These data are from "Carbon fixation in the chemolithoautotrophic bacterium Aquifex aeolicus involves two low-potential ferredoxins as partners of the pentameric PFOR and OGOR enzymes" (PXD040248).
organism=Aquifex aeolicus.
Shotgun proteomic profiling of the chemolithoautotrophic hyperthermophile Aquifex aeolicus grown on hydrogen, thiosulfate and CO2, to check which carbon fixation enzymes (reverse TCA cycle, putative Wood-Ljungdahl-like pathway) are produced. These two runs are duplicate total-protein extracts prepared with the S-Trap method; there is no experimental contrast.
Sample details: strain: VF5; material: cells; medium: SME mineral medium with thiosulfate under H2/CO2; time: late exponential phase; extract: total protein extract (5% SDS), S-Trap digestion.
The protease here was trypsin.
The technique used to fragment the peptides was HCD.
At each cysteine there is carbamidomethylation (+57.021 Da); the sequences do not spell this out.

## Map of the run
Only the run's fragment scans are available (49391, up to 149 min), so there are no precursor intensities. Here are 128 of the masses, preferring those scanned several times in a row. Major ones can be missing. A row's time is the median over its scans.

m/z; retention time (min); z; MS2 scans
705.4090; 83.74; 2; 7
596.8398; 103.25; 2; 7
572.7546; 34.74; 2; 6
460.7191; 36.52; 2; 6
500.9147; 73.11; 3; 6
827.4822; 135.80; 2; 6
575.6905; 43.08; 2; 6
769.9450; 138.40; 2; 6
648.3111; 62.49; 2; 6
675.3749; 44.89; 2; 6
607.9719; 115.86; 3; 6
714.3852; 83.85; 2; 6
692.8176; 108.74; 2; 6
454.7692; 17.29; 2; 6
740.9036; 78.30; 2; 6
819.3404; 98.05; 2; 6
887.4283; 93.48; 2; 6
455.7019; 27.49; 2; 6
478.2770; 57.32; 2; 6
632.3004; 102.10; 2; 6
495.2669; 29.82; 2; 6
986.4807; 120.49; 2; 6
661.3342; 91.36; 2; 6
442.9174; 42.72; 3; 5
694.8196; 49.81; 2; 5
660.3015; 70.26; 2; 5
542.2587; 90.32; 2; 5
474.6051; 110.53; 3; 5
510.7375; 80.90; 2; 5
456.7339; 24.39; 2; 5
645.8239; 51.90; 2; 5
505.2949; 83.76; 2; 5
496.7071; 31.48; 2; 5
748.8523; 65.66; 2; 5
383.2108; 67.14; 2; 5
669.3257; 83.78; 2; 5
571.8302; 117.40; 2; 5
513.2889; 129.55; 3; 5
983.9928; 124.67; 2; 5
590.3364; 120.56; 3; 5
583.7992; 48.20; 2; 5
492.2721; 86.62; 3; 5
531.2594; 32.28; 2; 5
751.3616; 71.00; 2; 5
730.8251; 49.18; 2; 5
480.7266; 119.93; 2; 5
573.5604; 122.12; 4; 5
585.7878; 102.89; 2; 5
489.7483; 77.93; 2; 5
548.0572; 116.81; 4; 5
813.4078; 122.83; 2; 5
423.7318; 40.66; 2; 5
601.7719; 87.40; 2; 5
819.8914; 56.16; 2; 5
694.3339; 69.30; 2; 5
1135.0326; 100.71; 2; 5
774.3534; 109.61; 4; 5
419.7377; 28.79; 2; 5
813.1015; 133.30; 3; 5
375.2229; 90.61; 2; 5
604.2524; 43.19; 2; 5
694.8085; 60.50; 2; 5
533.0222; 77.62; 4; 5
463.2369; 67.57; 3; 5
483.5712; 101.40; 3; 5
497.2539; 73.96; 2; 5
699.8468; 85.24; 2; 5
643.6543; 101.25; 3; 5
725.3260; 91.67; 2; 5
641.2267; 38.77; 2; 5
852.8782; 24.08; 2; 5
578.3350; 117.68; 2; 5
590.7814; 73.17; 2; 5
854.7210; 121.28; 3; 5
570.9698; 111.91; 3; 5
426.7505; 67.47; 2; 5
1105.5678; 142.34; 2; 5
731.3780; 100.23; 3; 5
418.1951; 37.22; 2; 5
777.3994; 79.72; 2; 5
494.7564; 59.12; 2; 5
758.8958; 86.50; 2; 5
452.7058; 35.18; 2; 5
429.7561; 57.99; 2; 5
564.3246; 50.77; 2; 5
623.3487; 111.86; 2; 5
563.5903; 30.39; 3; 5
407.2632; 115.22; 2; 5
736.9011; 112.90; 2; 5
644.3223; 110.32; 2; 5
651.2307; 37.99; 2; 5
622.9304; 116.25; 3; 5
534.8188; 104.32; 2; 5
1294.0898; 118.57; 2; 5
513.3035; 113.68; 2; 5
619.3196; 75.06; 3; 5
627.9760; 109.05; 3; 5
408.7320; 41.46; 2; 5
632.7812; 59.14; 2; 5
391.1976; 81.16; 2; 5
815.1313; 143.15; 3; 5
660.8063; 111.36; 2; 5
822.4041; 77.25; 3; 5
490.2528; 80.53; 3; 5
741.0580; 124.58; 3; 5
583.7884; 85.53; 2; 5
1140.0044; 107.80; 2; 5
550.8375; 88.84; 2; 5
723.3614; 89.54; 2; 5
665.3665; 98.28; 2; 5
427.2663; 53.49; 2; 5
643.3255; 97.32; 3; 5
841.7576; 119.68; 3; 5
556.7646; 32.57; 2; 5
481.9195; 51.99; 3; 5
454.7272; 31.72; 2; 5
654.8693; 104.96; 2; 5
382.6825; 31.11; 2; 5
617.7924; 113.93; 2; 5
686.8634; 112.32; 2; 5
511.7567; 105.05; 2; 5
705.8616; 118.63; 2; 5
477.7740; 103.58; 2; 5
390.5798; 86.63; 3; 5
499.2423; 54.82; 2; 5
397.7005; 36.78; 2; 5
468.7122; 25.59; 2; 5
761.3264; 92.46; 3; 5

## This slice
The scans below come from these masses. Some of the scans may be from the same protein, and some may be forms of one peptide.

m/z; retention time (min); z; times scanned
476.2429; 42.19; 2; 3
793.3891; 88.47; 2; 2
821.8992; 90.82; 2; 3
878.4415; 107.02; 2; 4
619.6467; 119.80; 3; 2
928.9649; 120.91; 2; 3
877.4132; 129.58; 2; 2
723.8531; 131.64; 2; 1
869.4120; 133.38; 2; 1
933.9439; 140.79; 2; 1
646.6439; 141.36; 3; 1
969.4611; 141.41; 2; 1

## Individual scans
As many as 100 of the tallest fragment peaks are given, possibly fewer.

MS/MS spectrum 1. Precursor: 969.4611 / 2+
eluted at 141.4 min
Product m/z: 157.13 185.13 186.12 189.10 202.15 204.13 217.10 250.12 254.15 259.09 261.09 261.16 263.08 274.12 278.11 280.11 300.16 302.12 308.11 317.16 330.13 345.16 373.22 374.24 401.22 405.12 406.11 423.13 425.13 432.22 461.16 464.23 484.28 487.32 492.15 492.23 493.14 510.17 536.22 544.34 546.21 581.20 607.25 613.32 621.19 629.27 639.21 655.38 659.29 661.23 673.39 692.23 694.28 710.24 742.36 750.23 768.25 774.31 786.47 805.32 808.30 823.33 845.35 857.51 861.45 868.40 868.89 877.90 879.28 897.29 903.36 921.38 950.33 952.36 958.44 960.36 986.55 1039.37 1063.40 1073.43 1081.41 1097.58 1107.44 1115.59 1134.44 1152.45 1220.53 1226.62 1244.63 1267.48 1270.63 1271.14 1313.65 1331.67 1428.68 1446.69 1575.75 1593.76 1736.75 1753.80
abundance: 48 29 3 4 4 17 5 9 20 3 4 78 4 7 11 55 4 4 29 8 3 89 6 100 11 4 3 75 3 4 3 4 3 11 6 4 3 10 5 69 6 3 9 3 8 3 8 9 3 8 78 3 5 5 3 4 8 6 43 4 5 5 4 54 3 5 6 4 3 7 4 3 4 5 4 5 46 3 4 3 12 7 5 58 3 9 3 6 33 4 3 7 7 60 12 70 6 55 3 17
Explained peaks: 204.13 = y2, 261.16 = y3, 374.24 = y4, 487.32 = y5, 544.34 = y6, 673.39 = y7, 786.47 = y8, 857.51 = y9, 986.55 = y10, 1115.59 = y11, 1244.63 = y12, 1331.67 = y13, 1446.69 = y14, 1593.76 = y15, 1753.80 = y16, 185.13 = b2, 345.16 = b3, 492.23 = b4, 607.25 = b5, 694.28 = b6, 823.33 = b7, 1081.41 = b9, 1152.45 = b10, 186.12 = y2-H2O, 655.38 = y7-H2O, 1097.58 = y11-H2O, 1226.62 = y12-H2O, 1313.65 = y13-H2O, 1428.68 = y14-H2O, 1575.75 = y15-H2O, 1736.75 = y16-NH3, 868.40 = y16-H2O++, 868.89 = y16-NH3++, 805.32 = b7-H2O, 1063.40 = b9-H2O, 1134.44 = b10-H2O, 157.13 = a2, 317.16 = a3, 464.23 = a4, 259.09 = int EE, 274.12 = int IC, 280.11 = int CF-CO, 308.11 = int CF, 330.13 = int EEA, 423.13 = int CFD, 510.17 = int CFDS, 536.22 = int ICFD
Likeliest peptide: AICFDSEEEAIEGILGGK
Conf.: very strong, 99%
Alternatives: n/a
Protein: Dihydroxy-acid dehydratase (ilvD, O67009)

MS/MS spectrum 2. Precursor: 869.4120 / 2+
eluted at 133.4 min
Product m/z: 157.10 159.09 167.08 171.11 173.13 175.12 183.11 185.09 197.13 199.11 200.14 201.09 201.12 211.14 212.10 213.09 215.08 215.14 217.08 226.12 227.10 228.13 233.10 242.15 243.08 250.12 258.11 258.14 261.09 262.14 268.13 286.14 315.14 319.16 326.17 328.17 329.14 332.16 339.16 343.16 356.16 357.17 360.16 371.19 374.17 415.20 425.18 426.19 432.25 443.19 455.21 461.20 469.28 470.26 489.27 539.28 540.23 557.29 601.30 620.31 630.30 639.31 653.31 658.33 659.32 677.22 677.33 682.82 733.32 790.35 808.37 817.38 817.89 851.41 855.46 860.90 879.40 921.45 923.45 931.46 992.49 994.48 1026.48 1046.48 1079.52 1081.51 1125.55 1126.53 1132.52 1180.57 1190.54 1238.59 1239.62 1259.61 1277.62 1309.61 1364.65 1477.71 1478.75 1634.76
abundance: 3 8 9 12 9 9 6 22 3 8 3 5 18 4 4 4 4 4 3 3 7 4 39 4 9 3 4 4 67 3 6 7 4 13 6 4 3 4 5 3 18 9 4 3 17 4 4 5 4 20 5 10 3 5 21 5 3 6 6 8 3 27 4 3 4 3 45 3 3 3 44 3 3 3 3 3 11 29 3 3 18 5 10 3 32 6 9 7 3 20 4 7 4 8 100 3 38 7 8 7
Explained peaks: 262.14 = y2, 319.16 = y3, 432.25 = y4, 489.27 = y5, 620.31 = y6, 677.33 = y7, 808.37 = y8, 921.45 = y9, 992.49 = y10, 1079.52 = y11, 1180.57 = y12, 1277.62 = y13, 639.31 = y13++, 1364.65 = y14, 261.09 = b2, 374.17 = b3, 461.20 = b4, 817.38 = b8, 659.32 = y7-H2O, 790.35 = y8-H2O, 1259.61 = y13-H2O, 243.08 = b2-H2O, 356.16 = b3-H2O, 443.19 = b4-H2O, 233.10 = a2, 860.90 = parent-NH3++, 157.10 = int SP-CO, 167.08 = int SP-H2O, 171.11 = int GL, 173.13 = int LS-CO, 183.11 = int LS-H2O, 185.09 = int SP, 199.11 = int PT, 201.12 = int LS, 228.13 = int GLG, 268.13 = int SPT-H2O, 286.14 = int SPT, 332.16 = int MLS, 343.16 = int GLGD, 470.26 = int PTSAI, 601.30 = int PTSAIM
Likeliest peptide: EMLSPTSAIMGMGLGDK
Conf.: very strong, 99%
Alternatives: n/a
Protein: Dihydroxy-acid dehydratase (ilvD, O67009)

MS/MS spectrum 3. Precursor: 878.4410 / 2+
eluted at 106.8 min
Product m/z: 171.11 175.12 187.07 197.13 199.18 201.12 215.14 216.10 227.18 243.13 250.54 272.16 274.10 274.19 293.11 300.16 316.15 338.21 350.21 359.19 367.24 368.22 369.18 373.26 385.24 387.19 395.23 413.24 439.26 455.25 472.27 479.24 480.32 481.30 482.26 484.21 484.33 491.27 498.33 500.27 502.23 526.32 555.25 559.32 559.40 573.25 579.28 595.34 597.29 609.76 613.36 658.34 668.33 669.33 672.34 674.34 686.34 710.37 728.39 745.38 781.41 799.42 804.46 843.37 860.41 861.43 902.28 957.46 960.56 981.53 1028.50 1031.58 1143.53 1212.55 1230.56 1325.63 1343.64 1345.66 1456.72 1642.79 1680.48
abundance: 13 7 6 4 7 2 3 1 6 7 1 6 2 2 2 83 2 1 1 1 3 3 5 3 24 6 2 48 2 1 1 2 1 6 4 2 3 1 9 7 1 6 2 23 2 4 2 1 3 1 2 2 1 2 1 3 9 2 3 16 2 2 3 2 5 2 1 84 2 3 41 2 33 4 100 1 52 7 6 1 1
Explained peaks: 175.12 = y1, 274.19 = y2, 373.26 = y3, 559.32 = y5, 674.34 = y6, 745.38 = y7, 860.41 = y8, 957.46 = y9, 479.24 = y9++, 1028.50 = y10, 1143.53 = y11, 1230.56 = y12, 1343.64 = y13, 1456.72 = y14, 1642.79 = y16, 171.11 = b2, 300.16 = b3, 413.24 = b4, 526.32 = b5, 613.36 = b6, 728.39 = b7, 799.42 = b8, 1212.55 = y12-H2O, 1325.63 = y13-H2O, 395.23 = b4-H2O, 710.37 = b7-H2O, 781.41 = b8-H2O, 272.16 = a3, 385.24 = a4, 498.33 = a5, 187.07 = int GE, 199.18 = int II-CO, 201.12 = int IS, 215.14 = int EI-CO, 227.18 = int II, 243.13 = int EI, 274.10 = int SDA, 316.15 = int ISD, 387.19 = int ISDA
Likeliest peptide: IGEIISDAPDADGEVVR
Conf.: very strong, 99%
Alternatives: n/a
Protein: Dihydroxy-acid dehydratase (ilvD, O67009)

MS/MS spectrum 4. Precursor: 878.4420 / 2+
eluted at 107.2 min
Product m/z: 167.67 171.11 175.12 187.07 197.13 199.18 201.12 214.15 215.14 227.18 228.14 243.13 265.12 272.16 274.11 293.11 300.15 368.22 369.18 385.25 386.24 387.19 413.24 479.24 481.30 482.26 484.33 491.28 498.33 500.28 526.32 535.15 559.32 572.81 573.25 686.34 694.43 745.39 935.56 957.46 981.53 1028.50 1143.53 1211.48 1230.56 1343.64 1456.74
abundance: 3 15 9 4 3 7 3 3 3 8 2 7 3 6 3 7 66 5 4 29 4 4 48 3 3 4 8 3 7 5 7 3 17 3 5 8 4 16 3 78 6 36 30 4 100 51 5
The same precursor as scan 3 and at about the same time. The peaks in common include scan 3's y7, y9, y9++, y10, y11, y12, y13 and y14.
Explained peaks: 175.12 = y1, 559.32 = y5, 745.39 = y7, 957.46 = y9, 479.24 = y9++, 1028.50 = y10, 1143.53 = y11, 1230.56 = y12, 1343.64 = y13, 1456.74 = y14, 171.11 = b2, 300.15 = b3, 413.24 = b4, 526.32 = b5, 272.16 = a3, 385.25 = a4, 498.33 = a5, 187.07 = int GE, 199.18 = int II-CO, 201.12 = int IS, 215.14 = int EI-CO, 227.18 = int II, 243.13 = int EI, 274.11 = int SDA, 387.19 = int ISDA
Likeliest peptide: IGEIISDAPDADGEVVR
Conf.: very strong, 99%
Alternatives: n/a
Protein: Dihydroxy-acid dehydratase (ilvD, O67009)

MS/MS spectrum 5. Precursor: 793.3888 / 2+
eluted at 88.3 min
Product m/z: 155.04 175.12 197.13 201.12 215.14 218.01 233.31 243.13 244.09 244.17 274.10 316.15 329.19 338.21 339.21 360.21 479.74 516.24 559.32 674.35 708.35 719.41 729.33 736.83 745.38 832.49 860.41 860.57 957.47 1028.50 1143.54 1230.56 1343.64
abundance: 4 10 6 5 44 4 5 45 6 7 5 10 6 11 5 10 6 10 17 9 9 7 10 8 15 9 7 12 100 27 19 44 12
Compared with scan 3, this peptide measures about 170.10 Da lighter. Shared peaks include that scan's y6, y7, y8, y9, y10, y11, y12 and y13. Shifted by that mass: that scan's b4 to 243.13 (b2 here).
Explained peaks: 175.12 = y1, 559.32 = y5, 674.35 = y6, 745.38 = y7, 860.41 = y8, 957.47 = y9, 1028.50 = y10, 1143.54 = y11, 1230.56 = y12, 1343.64 = y13, 243.13 = b2, 338.21 = b3-H2O, 708.35 = b7-H2O, 215.14 = a2, 201.12 = int IS, 244.09 = int ADG, 274.10 = int SDA, 316.15 = int ISD
Likeliest peptide: EIISDAPDADGEVVR
Conf.: very strong, 99%
Alternatives: n/a
Protein: Dihydroxy-acid dehydratase (ilvD, O67009)

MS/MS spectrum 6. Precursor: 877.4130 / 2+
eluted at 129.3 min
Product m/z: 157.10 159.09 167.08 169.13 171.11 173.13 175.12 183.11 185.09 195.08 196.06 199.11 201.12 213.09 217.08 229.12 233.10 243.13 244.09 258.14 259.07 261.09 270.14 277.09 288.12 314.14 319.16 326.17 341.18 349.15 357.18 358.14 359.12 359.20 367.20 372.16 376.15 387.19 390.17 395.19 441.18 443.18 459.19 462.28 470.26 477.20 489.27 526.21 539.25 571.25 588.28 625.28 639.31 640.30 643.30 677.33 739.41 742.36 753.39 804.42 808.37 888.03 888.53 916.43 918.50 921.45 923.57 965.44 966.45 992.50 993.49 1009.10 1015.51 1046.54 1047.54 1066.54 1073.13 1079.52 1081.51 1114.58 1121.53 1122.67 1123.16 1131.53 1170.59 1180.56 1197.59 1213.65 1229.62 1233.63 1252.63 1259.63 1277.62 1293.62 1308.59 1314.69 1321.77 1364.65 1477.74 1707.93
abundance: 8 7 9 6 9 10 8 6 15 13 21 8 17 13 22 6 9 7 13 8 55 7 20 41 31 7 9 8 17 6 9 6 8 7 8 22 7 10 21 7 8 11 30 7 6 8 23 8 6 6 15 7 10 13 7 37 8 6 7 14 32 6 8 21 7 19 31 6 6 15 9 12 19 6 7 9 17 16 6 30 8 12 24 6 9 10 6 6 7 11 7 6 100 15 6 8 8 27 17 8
Against scan 2, this peptide measures about 16.00 Da heavier. Recurring here: that scan's y8, y9, y10, y11, y12, y13, y13++ and y14. Shifted by that mass: that scan's b2 to 277.09, b3 to 390.17, b4 to 477.20.
Explained peaks: 319.16 = y3, 489.27 = y5, 677.33 = y7, 808.37 = y8, 921.45 = y9, 992.50 = y10, 1079.52 = y11, 1180.56 = y12, 1277.62 = y13, 639.31 = y13++, 1364.65 = y14, 1477.74 = y15, 277.09 = b2, 390.17 = b3, 477.20 = b4, 213.09 = b2-CH4SO, 259.07 = b2-H2O, 326.17 = b3-CH4SO, 372.16 = b3-H2O, 459.19 = b4-H2O, 357.18 = int PTSA, 470.26 = int PTSAI
Likeliest peptide: EM[Oxidation]LSPTSAIMGMGLGDK
Conf.: very strong, 99%
Alternatives: n/a
Protein: Dihydroxy-acid dehydratase (ilvD, O67009)

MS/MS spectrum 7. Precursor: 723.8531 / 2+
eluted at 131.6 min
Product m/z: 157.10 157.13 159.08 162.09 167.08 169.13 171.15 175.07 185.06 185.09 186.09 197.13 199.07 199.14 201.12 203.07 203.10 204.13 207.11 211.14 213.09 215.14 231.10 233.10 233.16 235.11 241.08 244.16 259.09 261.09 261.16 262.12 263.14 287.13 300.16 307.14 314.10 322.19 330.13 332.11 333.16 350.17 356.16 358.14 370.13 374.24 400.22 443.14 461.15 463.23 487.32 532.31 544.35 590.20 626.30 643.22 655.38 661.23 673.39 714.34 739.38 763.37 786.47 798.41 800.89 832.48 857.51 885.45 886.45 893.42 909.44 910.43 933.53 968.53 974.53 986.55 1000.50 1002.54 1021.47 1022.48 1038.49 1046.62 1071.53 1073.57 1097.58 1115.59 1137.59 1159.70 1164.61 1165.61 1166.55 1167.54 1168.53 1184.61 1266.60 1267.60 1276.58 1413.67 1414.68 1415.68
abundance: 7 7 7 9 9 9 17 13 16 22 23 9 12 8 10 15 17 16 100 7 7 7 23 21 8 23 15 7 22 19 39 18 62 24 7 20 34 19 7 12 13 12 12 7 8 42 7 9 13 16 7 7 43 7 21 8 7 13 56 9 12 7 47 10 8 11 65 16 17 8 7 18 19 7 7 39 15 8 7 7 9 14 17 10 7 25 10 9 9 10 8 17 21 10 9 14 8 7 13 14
Relative to scan 1, the neutral mass is about 491.22 Da lighter. Recurring here: scan 1's y4, y5, y6, y7, y8, y9, y10 and y11. Moved by the same mass: that scan's b6 to 203.07 (b2 here), b7 to 332.11 (b3 here), b9 to 590.20 (b5 here), b10 to 661.23 (b6 here).
Explained peaks: 204.13 = y2, 261.16 = y3, 374.24 = y4, 487.32 = y5, 544.35 = y6, 673.39 = y7, 786.47 = y8, 857.51 = y9, 986.55 = y10, 1115.59 = y11, 203.07 = b2, 332.11 = b3, 461.15 = b4, 590.20 = b5, 661.23 = b6, 655.38 = y7-H2O, 1097.58 = y11-H2O, 185.06 = b2-H2O, 314.10 = b3-H2O, 443.14 = b4-H2O, 643.22 = b6-H2O, 1168.53 = b11-H2O, 175.07 = a2, 300.16 = int IEG, 330.13 = int EEA
Likeliest peptide: DSEEEAIEGILGGK
Conf.: very strong, 99%
Alternatives: n/a
Protein: Dihydroxy-acid dehydratase (ilvD, O67009)

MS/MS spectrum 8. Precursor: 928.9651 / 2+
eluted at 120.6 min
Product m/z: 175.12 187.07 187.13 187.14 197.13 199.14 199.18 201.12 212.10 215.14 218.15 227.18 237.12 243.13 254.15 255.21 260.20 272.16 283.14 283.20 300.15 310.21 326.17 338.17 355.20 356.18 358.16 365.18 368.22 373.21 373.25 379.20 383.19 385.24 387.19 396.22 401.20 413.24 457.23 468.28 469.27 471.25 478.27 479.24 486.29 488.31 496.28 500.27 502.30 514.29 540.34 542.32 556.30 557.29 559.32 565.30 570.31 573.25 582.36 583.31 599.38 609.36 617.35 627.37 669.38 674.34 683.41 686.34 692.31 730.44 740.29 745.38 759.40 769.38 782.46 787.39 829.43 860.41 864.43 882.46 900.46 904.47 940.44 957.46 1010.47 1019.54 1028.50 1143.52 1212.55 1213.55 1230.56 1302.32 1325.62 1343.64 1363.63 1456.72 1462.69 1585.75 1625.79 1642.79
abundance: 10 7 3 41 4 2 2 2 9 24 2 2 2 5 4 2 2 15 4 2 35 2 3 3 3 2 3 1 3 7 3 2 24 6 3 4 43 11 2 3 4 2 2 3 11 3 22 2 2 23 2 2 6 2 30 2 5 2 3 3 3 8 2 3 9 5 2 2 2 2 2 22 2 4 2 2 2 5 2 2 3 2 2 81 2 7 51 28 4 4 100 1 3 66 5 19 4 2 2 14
Against scan 4, the neutral mass is about 101.05 Da heavier. The peaks in common include scan 4's y5, y7, y9, y10, y11, y12, y13 and y14. Moved by the same mass: scan 4's b2 to 272.16 (b3 here), b3 to 401.20 (b4 here), b4 to 514.29 (b5 here), b5 to 627.37 (b6 here).
Explained peaks: 175.12 = y1, 502.30 = y4, 559.32 = y5, 674.34 = y6, 745.38 = y7, 860.41 = y8, 957.46 = y9, 1028.50 = y10, 1143.52 = y11, 1230.56 = y12, 1343.64 = y13, 1456.72 = y14, 1585.75 = y15, 1642.79 = y16, 215.14 = b2, 272.16 = b3, 401.20 = b4, 514.29 = b5, 627.37 = b6, 829.43 = b8, 900.46 = b9, 940.44 = y9-NH3, 1212.55 = y12-H2O, 1325.62 = y13-H2O, 197.13 = b2-H2O, 254.15 = b3-H2O, 383.19 = b4-H2O, 496.28 = b5-H2O, 609.36 = b6-H2O, 882.46 = b9-H2O, 187.14 = a2, 373.21 = a4, 486.29 = a5, 599.38 = a6, 187.07 = int GE, 199.14 = int VV, 199.18 = int II-CO, 201.12 = int IS, 227.18 = int II, 243.13 = int EI, 300.15 = int IGE, 387.19 = int ISDA, 413.24 = int IGEI, 1213.55 = y12-H2O isotope
Likeliest peptide: TIGEIISDAPDADGEVVR
Conf.: very strong, 99%
Alternatives: n/a
Protein: Dihydroxy-acid dehydratase (ilvD, O67009)

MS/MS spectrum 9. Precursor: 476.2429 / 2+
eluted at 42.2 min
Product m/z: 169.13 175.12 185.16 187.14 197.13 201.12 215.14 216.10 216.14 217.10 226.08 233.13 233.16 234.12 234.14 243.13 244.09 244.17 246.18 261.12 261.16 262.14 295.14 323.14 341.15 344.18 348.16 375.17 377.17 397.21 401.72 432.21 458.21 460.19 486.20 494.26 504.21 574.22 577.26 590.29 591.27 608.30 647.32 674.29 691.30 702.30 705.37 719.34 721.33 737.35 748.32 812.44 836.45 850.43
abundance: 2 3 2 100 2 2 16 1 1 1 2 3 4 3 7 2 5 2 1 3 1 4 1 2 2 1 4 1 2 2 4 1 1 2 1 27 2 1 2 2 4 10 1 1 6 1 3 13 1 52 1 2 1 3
Explained peaks: 234.14 = y2, 397.21 = y3, 494.26 = y4, 608.30 = y5, 737.35 = y6, 850.43 = y7, 215.14 = b2, 344.18 = b3, 216.14 = y2-H2O, 590.29 = y5-H2O, 719.34 = y6-H2O, 197.13 = b2-H2O, 187.14 = a2, 216.10 = int EN-CO, 226.08 = int EN-H2O, 233.13 = int PY-CO, 243.13 = int IE, 244.09 = int EN, 261.12 = int PY, 323.14 = int ENP-H2O, 341.15 = int ENP, 348.16 = int PYS, 375.17 = int NPY, 504.21 = int ENPY
Likeliest peptide: TIENPYSK
Conf.: very strong, 99%
Alternatives: n/a
Protein: Dihydroxy-acid dehydratase (ilvD, O67009)

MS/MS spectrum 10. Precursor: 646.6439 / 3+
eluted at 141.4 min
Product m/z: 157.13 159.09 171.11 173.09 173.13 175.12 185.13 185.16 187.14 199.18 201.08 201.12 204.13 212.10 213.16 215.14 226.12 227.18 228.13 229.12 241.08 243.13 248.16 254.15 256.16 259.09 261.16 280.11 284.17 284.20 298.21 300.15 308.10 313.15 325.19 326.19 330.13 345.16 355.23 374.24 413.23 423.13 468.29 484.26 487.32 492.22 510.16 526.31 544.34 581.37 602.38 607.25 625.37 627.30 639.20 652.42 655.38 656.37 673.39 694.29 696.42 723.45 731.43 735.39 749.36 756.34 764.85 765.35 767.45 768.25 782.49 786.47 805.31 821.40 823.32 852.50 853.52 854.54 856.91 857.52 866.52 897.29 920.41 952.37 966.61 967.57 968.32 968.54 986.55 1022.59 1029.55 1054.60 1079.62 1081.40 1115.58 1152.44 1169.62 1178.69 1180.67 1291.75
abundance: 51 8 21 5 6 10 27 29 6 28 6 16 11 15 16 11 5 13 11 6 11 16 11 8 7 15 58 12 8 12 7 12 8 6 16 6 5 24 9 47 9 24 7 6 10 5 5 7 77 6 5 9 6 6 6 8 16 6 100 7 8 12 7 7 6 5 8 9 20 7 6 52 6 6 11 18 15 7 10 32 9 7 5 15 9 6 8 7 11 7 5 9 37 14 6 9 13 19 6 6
The same neutral mass as scan 1, at another charge and at about the same time. Recurring here: scan 1's y2, y3, y4, y5, y6, y7, y8 and y10.
Explained peaks: 204.13 = y2, 261.16 = y3, 374.24 = y4, 487.32 = y5, 544.34 = y6, 673.39 = y7, 786.47 = y8, 986.55 = y10, 185.13 = b2, 345.16 = b3, 492.22 = b4, 607.25 = b5, 694.29 = b6, 823.32 = b7, 952.37 = b8, 1081.40 = b9, 1152.44 = b10, 655.38 = y7-H2O, 968.54 = y10-H2O, 805.31 = b7-H2O, 157.13 = a2, 173.09 = int EA-CO, 199.18 = int IL-CO, 201.08 = int EA, 215.14 = int IE-CO, 227.18 = int IL, 241.08 = int EE-H2O, 243.13 = int IE, 259.09 = int EE, 280.11 = int CF-CO, 284.20 = int GIL, 300.15 = int IEG, 308.10 = int CF, 330.13 = int EEA, 423.13 = int CFD, 510.16 = int CFDS
Likeliest peptide: AICFDSEEEAIEGILGGK
Conf.: very strong, 99%
Alternatives: n/a
Protein: Dihydroxy-acid dehydratase (ilvD, O67009)
Likely co-fragmented peptide: GLGSSATAIVGGIEAALALHK, charge 3, m/z 646.03; its peaks: 171.11 = b2, 228.13 = b3, 284.17 = y2, 468.29 = y4, 581.37 = y5, 723.45 = y7, 1022.59 = y10, 1079.62 = y11, 1178.69 = y12

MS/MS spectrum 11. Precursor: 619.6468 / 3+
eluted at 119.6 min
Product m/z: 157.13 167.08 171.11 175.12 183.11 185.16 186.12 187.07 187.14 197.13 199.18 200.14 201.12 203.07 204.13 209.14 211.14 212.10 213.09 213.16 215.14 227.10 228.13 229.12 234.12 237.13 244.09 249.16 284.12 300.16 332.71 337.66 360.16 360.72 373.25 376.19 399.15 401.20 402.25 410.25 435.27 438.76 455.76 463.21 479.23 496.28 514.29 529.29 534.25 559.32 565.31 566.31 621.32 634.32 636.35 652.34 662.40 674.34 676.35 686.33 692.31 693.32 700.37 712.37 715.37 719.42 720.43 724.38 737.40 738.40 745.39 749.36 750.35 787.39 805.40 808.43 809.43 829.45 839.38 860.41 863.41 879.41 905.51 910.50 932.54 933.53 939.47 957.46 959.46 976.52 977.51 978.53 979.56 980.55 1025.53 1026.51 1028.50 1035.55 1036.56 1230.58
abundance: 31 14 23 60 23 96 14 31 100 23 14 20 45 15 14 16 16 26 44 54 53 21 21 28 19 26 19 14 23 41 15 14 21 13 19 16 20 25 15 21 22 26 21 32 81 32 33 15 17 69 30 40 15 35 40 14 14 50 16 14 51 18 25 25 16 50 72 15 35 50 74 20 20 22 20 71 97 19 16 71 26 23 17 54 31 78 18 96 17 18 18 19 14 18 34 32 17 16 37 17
The same neutral mass as scan 8, in a different charge state. Shared peaks include scan 8's y1, y5, y6, y7, y8, y9, y10 and y12.
Explained peaks: 175.12 = y1, 373.25 = y3, 559.32 = y5, 674.34 = y6, 745.39 = y7, 860.41 = y8, 957.46 = y9, 479.23 = y9++, 1028.50 = y10, 1230.58 = y12, 215.14 = b2, 401.20 = b4, 514.29 = b5, 829.45 = b8, 939.47 = y9-H2O, 197.13 = b2-H2O, 496.28 = b5-H2O, 187.14 = a2, 244.09 = int ADG, 284.12 = int DAP, 300.16 = int IGE, 399.15 = int DAPD
Likeliest peptide: TIGEIISDAPDADGEVVR
Conf.: very strong, 99%
Alternatives: n/a
Protein: Dihydroxy-acid dehydratase (ilvD, O67009)
Likely co-fragmented peptide: HVVVIGGGVGGIATAYNLR, charge 3, m/z 618.35; its peaks: 237.13 = b2, 402.25 = y3, 435.27 = b4, 565.31 = y4, 719.42 = b8, 737.40 = y6, 808.43 = y7, 932.54 = b11, 978.53 = y9

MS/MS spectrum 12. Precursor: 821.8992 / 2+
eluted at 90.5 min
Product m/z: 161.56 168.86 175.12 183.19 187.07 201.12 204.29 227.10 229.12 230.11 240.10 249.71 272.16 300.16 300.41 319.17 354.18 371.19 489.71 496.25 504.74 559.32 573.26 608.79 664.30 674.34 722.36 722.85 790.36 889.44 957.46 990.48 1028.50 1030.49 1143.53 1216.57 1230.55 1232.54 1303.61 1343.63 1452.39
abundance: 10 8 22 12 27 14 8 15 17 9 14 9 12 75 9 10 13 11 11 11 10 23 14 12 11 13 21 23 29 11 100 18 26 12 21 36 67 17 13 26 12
Compared with scan 5, the neutral mass is about 57.02 Da heavier. Recurring here: scan 5's y1, y5, y6, y9, y10, y11, y12 and y13. Moved by the same mass: that scan's b2 to 300.16 (b3 here).
Explained peaks: 175.12 = y1, 559.32 = y5, 674.34 = y6, 957.46 = y9, 1028.50 = y10, 1143.53 = y11, 1230.55 = y12, 1343.63 = y13, 187.07 = b2, 300.16 = b3, 272.16 = a3, 201.12 = int IS, 229.12 = int EV
Likeliest peptide: GEIISDAPDADGEVVR
Conf.: very strong, 99%
Alternatives: n/a
Protein: Dihydroxy-acid dehydratase (ilvD, O67009)

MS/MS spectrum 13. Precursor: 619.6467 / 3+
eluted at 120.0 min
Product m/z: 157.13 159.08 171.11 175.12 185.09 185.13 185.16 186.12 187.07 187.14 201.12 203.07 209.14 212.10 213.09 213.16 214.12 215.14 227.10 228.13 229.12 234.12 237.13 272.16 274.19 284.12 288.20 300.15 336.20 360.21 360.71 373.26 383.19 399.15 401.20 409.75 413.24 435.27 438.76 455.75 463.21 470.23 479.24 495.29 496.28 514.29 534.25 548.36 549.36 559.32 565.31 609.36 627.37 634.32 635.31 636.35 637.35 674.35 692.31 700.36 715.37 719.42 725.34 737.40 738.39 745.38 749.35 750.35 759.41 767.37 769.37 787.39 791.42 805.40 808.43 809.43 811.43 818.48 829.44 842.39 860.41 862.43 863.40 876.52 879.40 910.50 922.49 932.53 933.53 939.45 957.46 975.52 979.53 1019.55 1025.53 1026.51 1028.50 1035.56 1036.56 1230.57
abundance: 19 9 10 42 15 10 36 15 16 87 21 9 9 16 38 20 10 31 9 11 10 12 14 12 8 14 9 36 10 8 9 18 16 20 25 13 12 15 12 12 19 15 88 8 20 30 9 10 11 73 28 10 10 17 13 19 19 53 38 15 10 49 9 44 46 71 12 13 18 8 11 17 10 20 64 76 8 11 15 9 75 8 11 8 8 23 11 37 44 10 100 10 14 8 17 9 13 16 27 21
The same precursor as scan 11 and at about the same time. The peaks in common include that scan's y5, y6, y7, y8, y9, y9++, y10 and y12.
Explained peaks: 175.12 = y1, 274.19 = y2, 373.26 = y3, 559.32 = y5, 674.35 = y6, 745.38 = y7, 860.41 = y8, 957.46 = y9, 479.24 = y9++, 1028.50 = y10, 1230.57 = y12, 215.14 = b2, 272.16 = b3, 401.20 = b4, 514.29 = b5, 627.37 = b6, 842.39 = y8-H2O, 939.45 = y9-H2O, 470.23 = y9-H2O++, 383.19 = b4-H2O, 496.28 = b5-H2O, 609.36 = b6-H2O, 187.14 = a2, 284.12 = int DAP, 300.15 = int IGE, 399.15 = int DAPD, 413.24 = int IGEI
Likeliest peptide: TIGEIISDAPDADGEVVR
Conf.: very strong, 99%
Alternatives: n/a
Protein: Dihydroxy-acid dehydratase (ilvD, O67009)
Likely co-fragmented peptide: HVVVIGGGVGGIATAYNLR, charge 3, m/z 618.35; its peaks: 237.13 = b2, 288.20 = y2, 336.20 = b3, 435.27 = b4, 548.36 = b5, 565.31 = y4, 636.35 = y5, 719.42 = b8, 737.40 = y6, 808.43 = y7, 818.48 = b9, 932.53 = b11, 1035.56 = y10

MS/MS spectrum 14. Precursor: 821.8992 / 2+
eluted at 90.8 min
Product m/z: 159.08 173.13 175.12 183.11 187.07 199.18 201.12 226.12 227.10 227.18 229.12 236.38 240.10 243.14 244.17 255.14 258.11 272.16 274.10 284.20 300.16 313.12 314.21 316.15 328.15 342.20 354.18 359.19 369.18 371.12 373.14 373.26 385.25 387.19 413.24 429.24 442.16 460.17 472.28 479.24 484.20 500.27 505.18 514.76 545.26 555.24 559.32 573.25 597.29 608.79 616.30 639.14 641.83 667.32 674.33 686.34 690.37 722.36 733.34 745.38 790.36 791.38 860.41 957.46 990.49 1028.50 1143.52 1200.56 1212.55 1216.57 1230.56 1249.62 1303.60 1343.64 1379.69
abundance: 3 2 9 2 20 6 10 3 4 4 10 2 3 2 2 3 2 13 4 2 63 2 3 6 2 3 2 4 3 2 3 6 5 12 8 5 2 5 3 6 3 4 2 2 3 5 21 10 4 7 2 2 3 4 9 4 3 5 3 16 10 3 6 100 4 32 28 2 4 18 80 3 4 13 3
Same precursor as scan 12 and at about the same time. Recurring here: that scan's b3, y1, y5, y9, y10, y11, y12 and y13.
Explained peaks: 175.12 = y1, 373.26 = y3, 559.32 = y5, 745.38 = y7, 860.41 = y8, 957.46 = y9, 479.24 = y9++, 1028.50 = y10, 514.76 = y10++, 1143.52 = y11, 1230.56 = y12, 1343.64 = y13, 187.07 = b2, 300.16 = b3, 413.24 = b4, 500.27 = b5, 686.34 = b7, 1212.55 = y12-H2O, 597.29 = b6-H2O, 159.08 = a2, 272.16 = a3, 385.25 = a4, 472.28 = a5, 173.13 = int IS-CO, 183.11 = int IS-H2O, 199.18 = int II-CO, 201.12 = int IS, 227.18 = int II, 229.12 = int EV, 243.14 = int EI, 274.10 = int SDA, 314.21 = int IIS, 316.15 = int ISD, 373.14 = int ADGE, 387.19 = int ISDA, 429.24 = int IISD
Likeliest peptide: GEIISDAPDADGEVVR
Conf.: very strong, 99%
Alternatives: n/a
Protein: Dihydroxy-acid dehydratase (ilvD, O67009)

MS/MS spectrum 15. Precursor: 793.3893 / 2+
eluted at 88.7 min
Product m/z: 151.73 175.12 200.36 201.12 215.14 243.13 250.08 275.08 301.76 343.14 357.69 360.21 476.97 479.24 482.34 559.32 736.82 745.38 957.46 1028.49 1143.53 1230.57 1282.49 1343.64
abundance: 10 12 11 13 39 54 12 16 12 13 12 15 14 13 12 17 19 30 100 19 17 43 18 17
Same precursor as scan 5 and at about the same time. The peaks in common include scan 5's y1, y5, y7, y9, y10, y11, y12 and y13.
Explained peaks: 175.12 = y1, 559.32 = y5, 745.38 = y7, 957.46 = y9, 479.24 = y9++, 1028.49 = y10, 1143.53 = y11, 1230.57 = y12, 1343.64 = y13, 243.13 = b2, 215.14 = a2, 201.12 = int IS
Likeliest peptide: EIISDAPDADGEVVR
Conf.: very strong, 99%
Alternatives: n/a
Protein: Dihydroxy-acid dehydratase (ilvD, O67009)

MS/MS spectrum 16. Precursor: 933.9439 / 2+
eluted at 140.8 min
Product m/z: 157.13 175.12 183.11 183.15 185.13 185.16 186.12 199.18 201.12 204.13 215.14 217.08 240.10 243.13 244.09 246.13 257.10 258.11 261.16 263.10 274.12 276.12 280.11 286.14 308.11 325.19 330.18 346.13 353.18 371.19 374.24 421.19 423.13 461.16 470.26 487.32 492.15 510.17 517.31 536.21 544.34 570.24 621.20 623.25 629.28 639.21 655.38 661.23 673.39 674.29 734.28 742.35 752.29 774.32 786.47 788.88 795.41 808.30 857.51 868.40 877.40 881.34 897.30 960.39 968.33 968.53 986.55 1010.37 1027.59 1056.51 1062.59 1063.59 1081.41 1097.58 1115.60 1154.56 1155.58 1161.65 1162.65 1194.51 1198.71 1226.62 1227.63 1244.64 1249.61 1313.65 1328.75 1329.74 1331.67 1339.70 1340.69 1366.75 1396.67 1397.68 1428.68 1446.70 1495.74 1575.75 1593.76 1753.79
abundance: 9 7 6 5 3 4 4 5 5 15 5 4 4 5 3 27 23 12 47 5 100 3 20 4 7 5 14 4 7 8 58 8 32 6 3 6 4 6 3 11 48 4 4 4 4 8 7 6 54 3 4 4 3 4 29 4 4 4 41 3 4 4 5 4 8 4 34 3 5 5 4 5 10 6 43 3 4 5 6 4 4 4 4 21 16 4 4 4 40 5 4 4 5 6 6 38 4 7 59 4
Against scan 1, the neutral mass is about 71.03 Da lighter. The peaks in common include scan 1's y9, y10, y11, y12, y13, y14, y15 and y16. Moved by the same mass: scan 1's b3 to 274.12 (b2 here), b4 to 421.19 (b3 here), b5 to 536.21 (b4 here), b6 to 623.25 (b5 here), b7 to 752.29 (b6 here).
Explained peaks: 204.13 = y2, 261.16 = y3, 374.24 = y4, 487.32 = y5, 544.34 = y6, 673.39 = y7, 786.47 = y8, 857.51 = y9, 986.55 = y10, 1115.60 = y11, 1244.64 = y12, 1331.67 = y13, 1446.70 = y14, 1593.76 = y15, 1753.79 = y16, 877.40 = y16++, 274.12 = b2, 421.19 = b3, 536.21 = b4, 623.25 = b5, 752.29 = b6, 881.34 = b7, 1010.37 = b8, 1081.41 = b9, 1194.51 = b10, 186.12 = y2-H2O, 655.38 = y7-H2O, 1097.58 = y11-H2O, 1226.62 = y12-H2O, 1313.65 = y13-H2O, 1428.68 = y14-H2O, 1575.75 = y15-H2O, 788.88 = y15-NH3++, 868.40 = y16-H2O++, 734.28 = b6-H2O, 246.13 = a2, 157.13 = int AI-CO, 185.13 = int AI, 215.14 = int IE-CO, 217.08 = int SE, 243.13 = int IE, 263.10 = int FD, 280.11 = int CF-CO, 308.11 = int CF, 346.13 = int SEE, 371.19 = int AIEG, 423.13 = int CFD, 510.17 = int CFDS, 1227.63 = y12-H2O isotope
Likeliest peptide: ICFDSEEEAIEGILGGK
Conf.: very strong, 99%
Alternatives: n/a
Protein: Dihydroxy-acid dehydratase (ilvD, O67009)

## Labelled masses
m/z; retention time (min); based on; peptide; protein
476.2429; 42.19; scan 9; TIENPYSK; ilvD
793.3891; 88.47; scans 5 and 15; EIISDAPDADGEVVR; ilvD
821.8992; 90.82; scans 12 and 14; GEIISDAPDADGEVVR; ilvD
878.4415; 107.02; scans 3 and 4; IGEIISDAPDADGEVVR; ilvD
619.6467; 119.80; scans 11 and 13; TIGEIISDAPDADGEVVR; ilvD
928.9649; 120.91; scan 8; TIGEIISDAPDADGEVVR; ilvD
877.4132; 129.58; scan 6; EM[Oxidation]LSPTSAIMGMGLGDK; ilvD
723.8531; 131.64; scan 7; DSEEEAIEGILGGK; ilvD
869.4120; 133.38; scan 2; EMLSPTSAIMGMGLGDK; ilvD
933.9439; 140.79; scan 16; ICFDSEEEAIEGILGGK; ilvD
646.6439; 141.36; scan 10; AICFDSEEEAIEGILGGK; ilvD
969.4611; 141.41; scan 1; AICFDSEEEAIEGILGGK; ilvD

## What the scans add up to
- Scans 1, 2, 3, 4, 5, 6, 7, 8, 9, 10, 11, 12, 13, 14, 15 and 16: 9 peptides of Dihydroxy-acid dehydratase (ilvD, O67009). These scans cover residues 346-371, 405-422 and 444-460 of its 555 residues.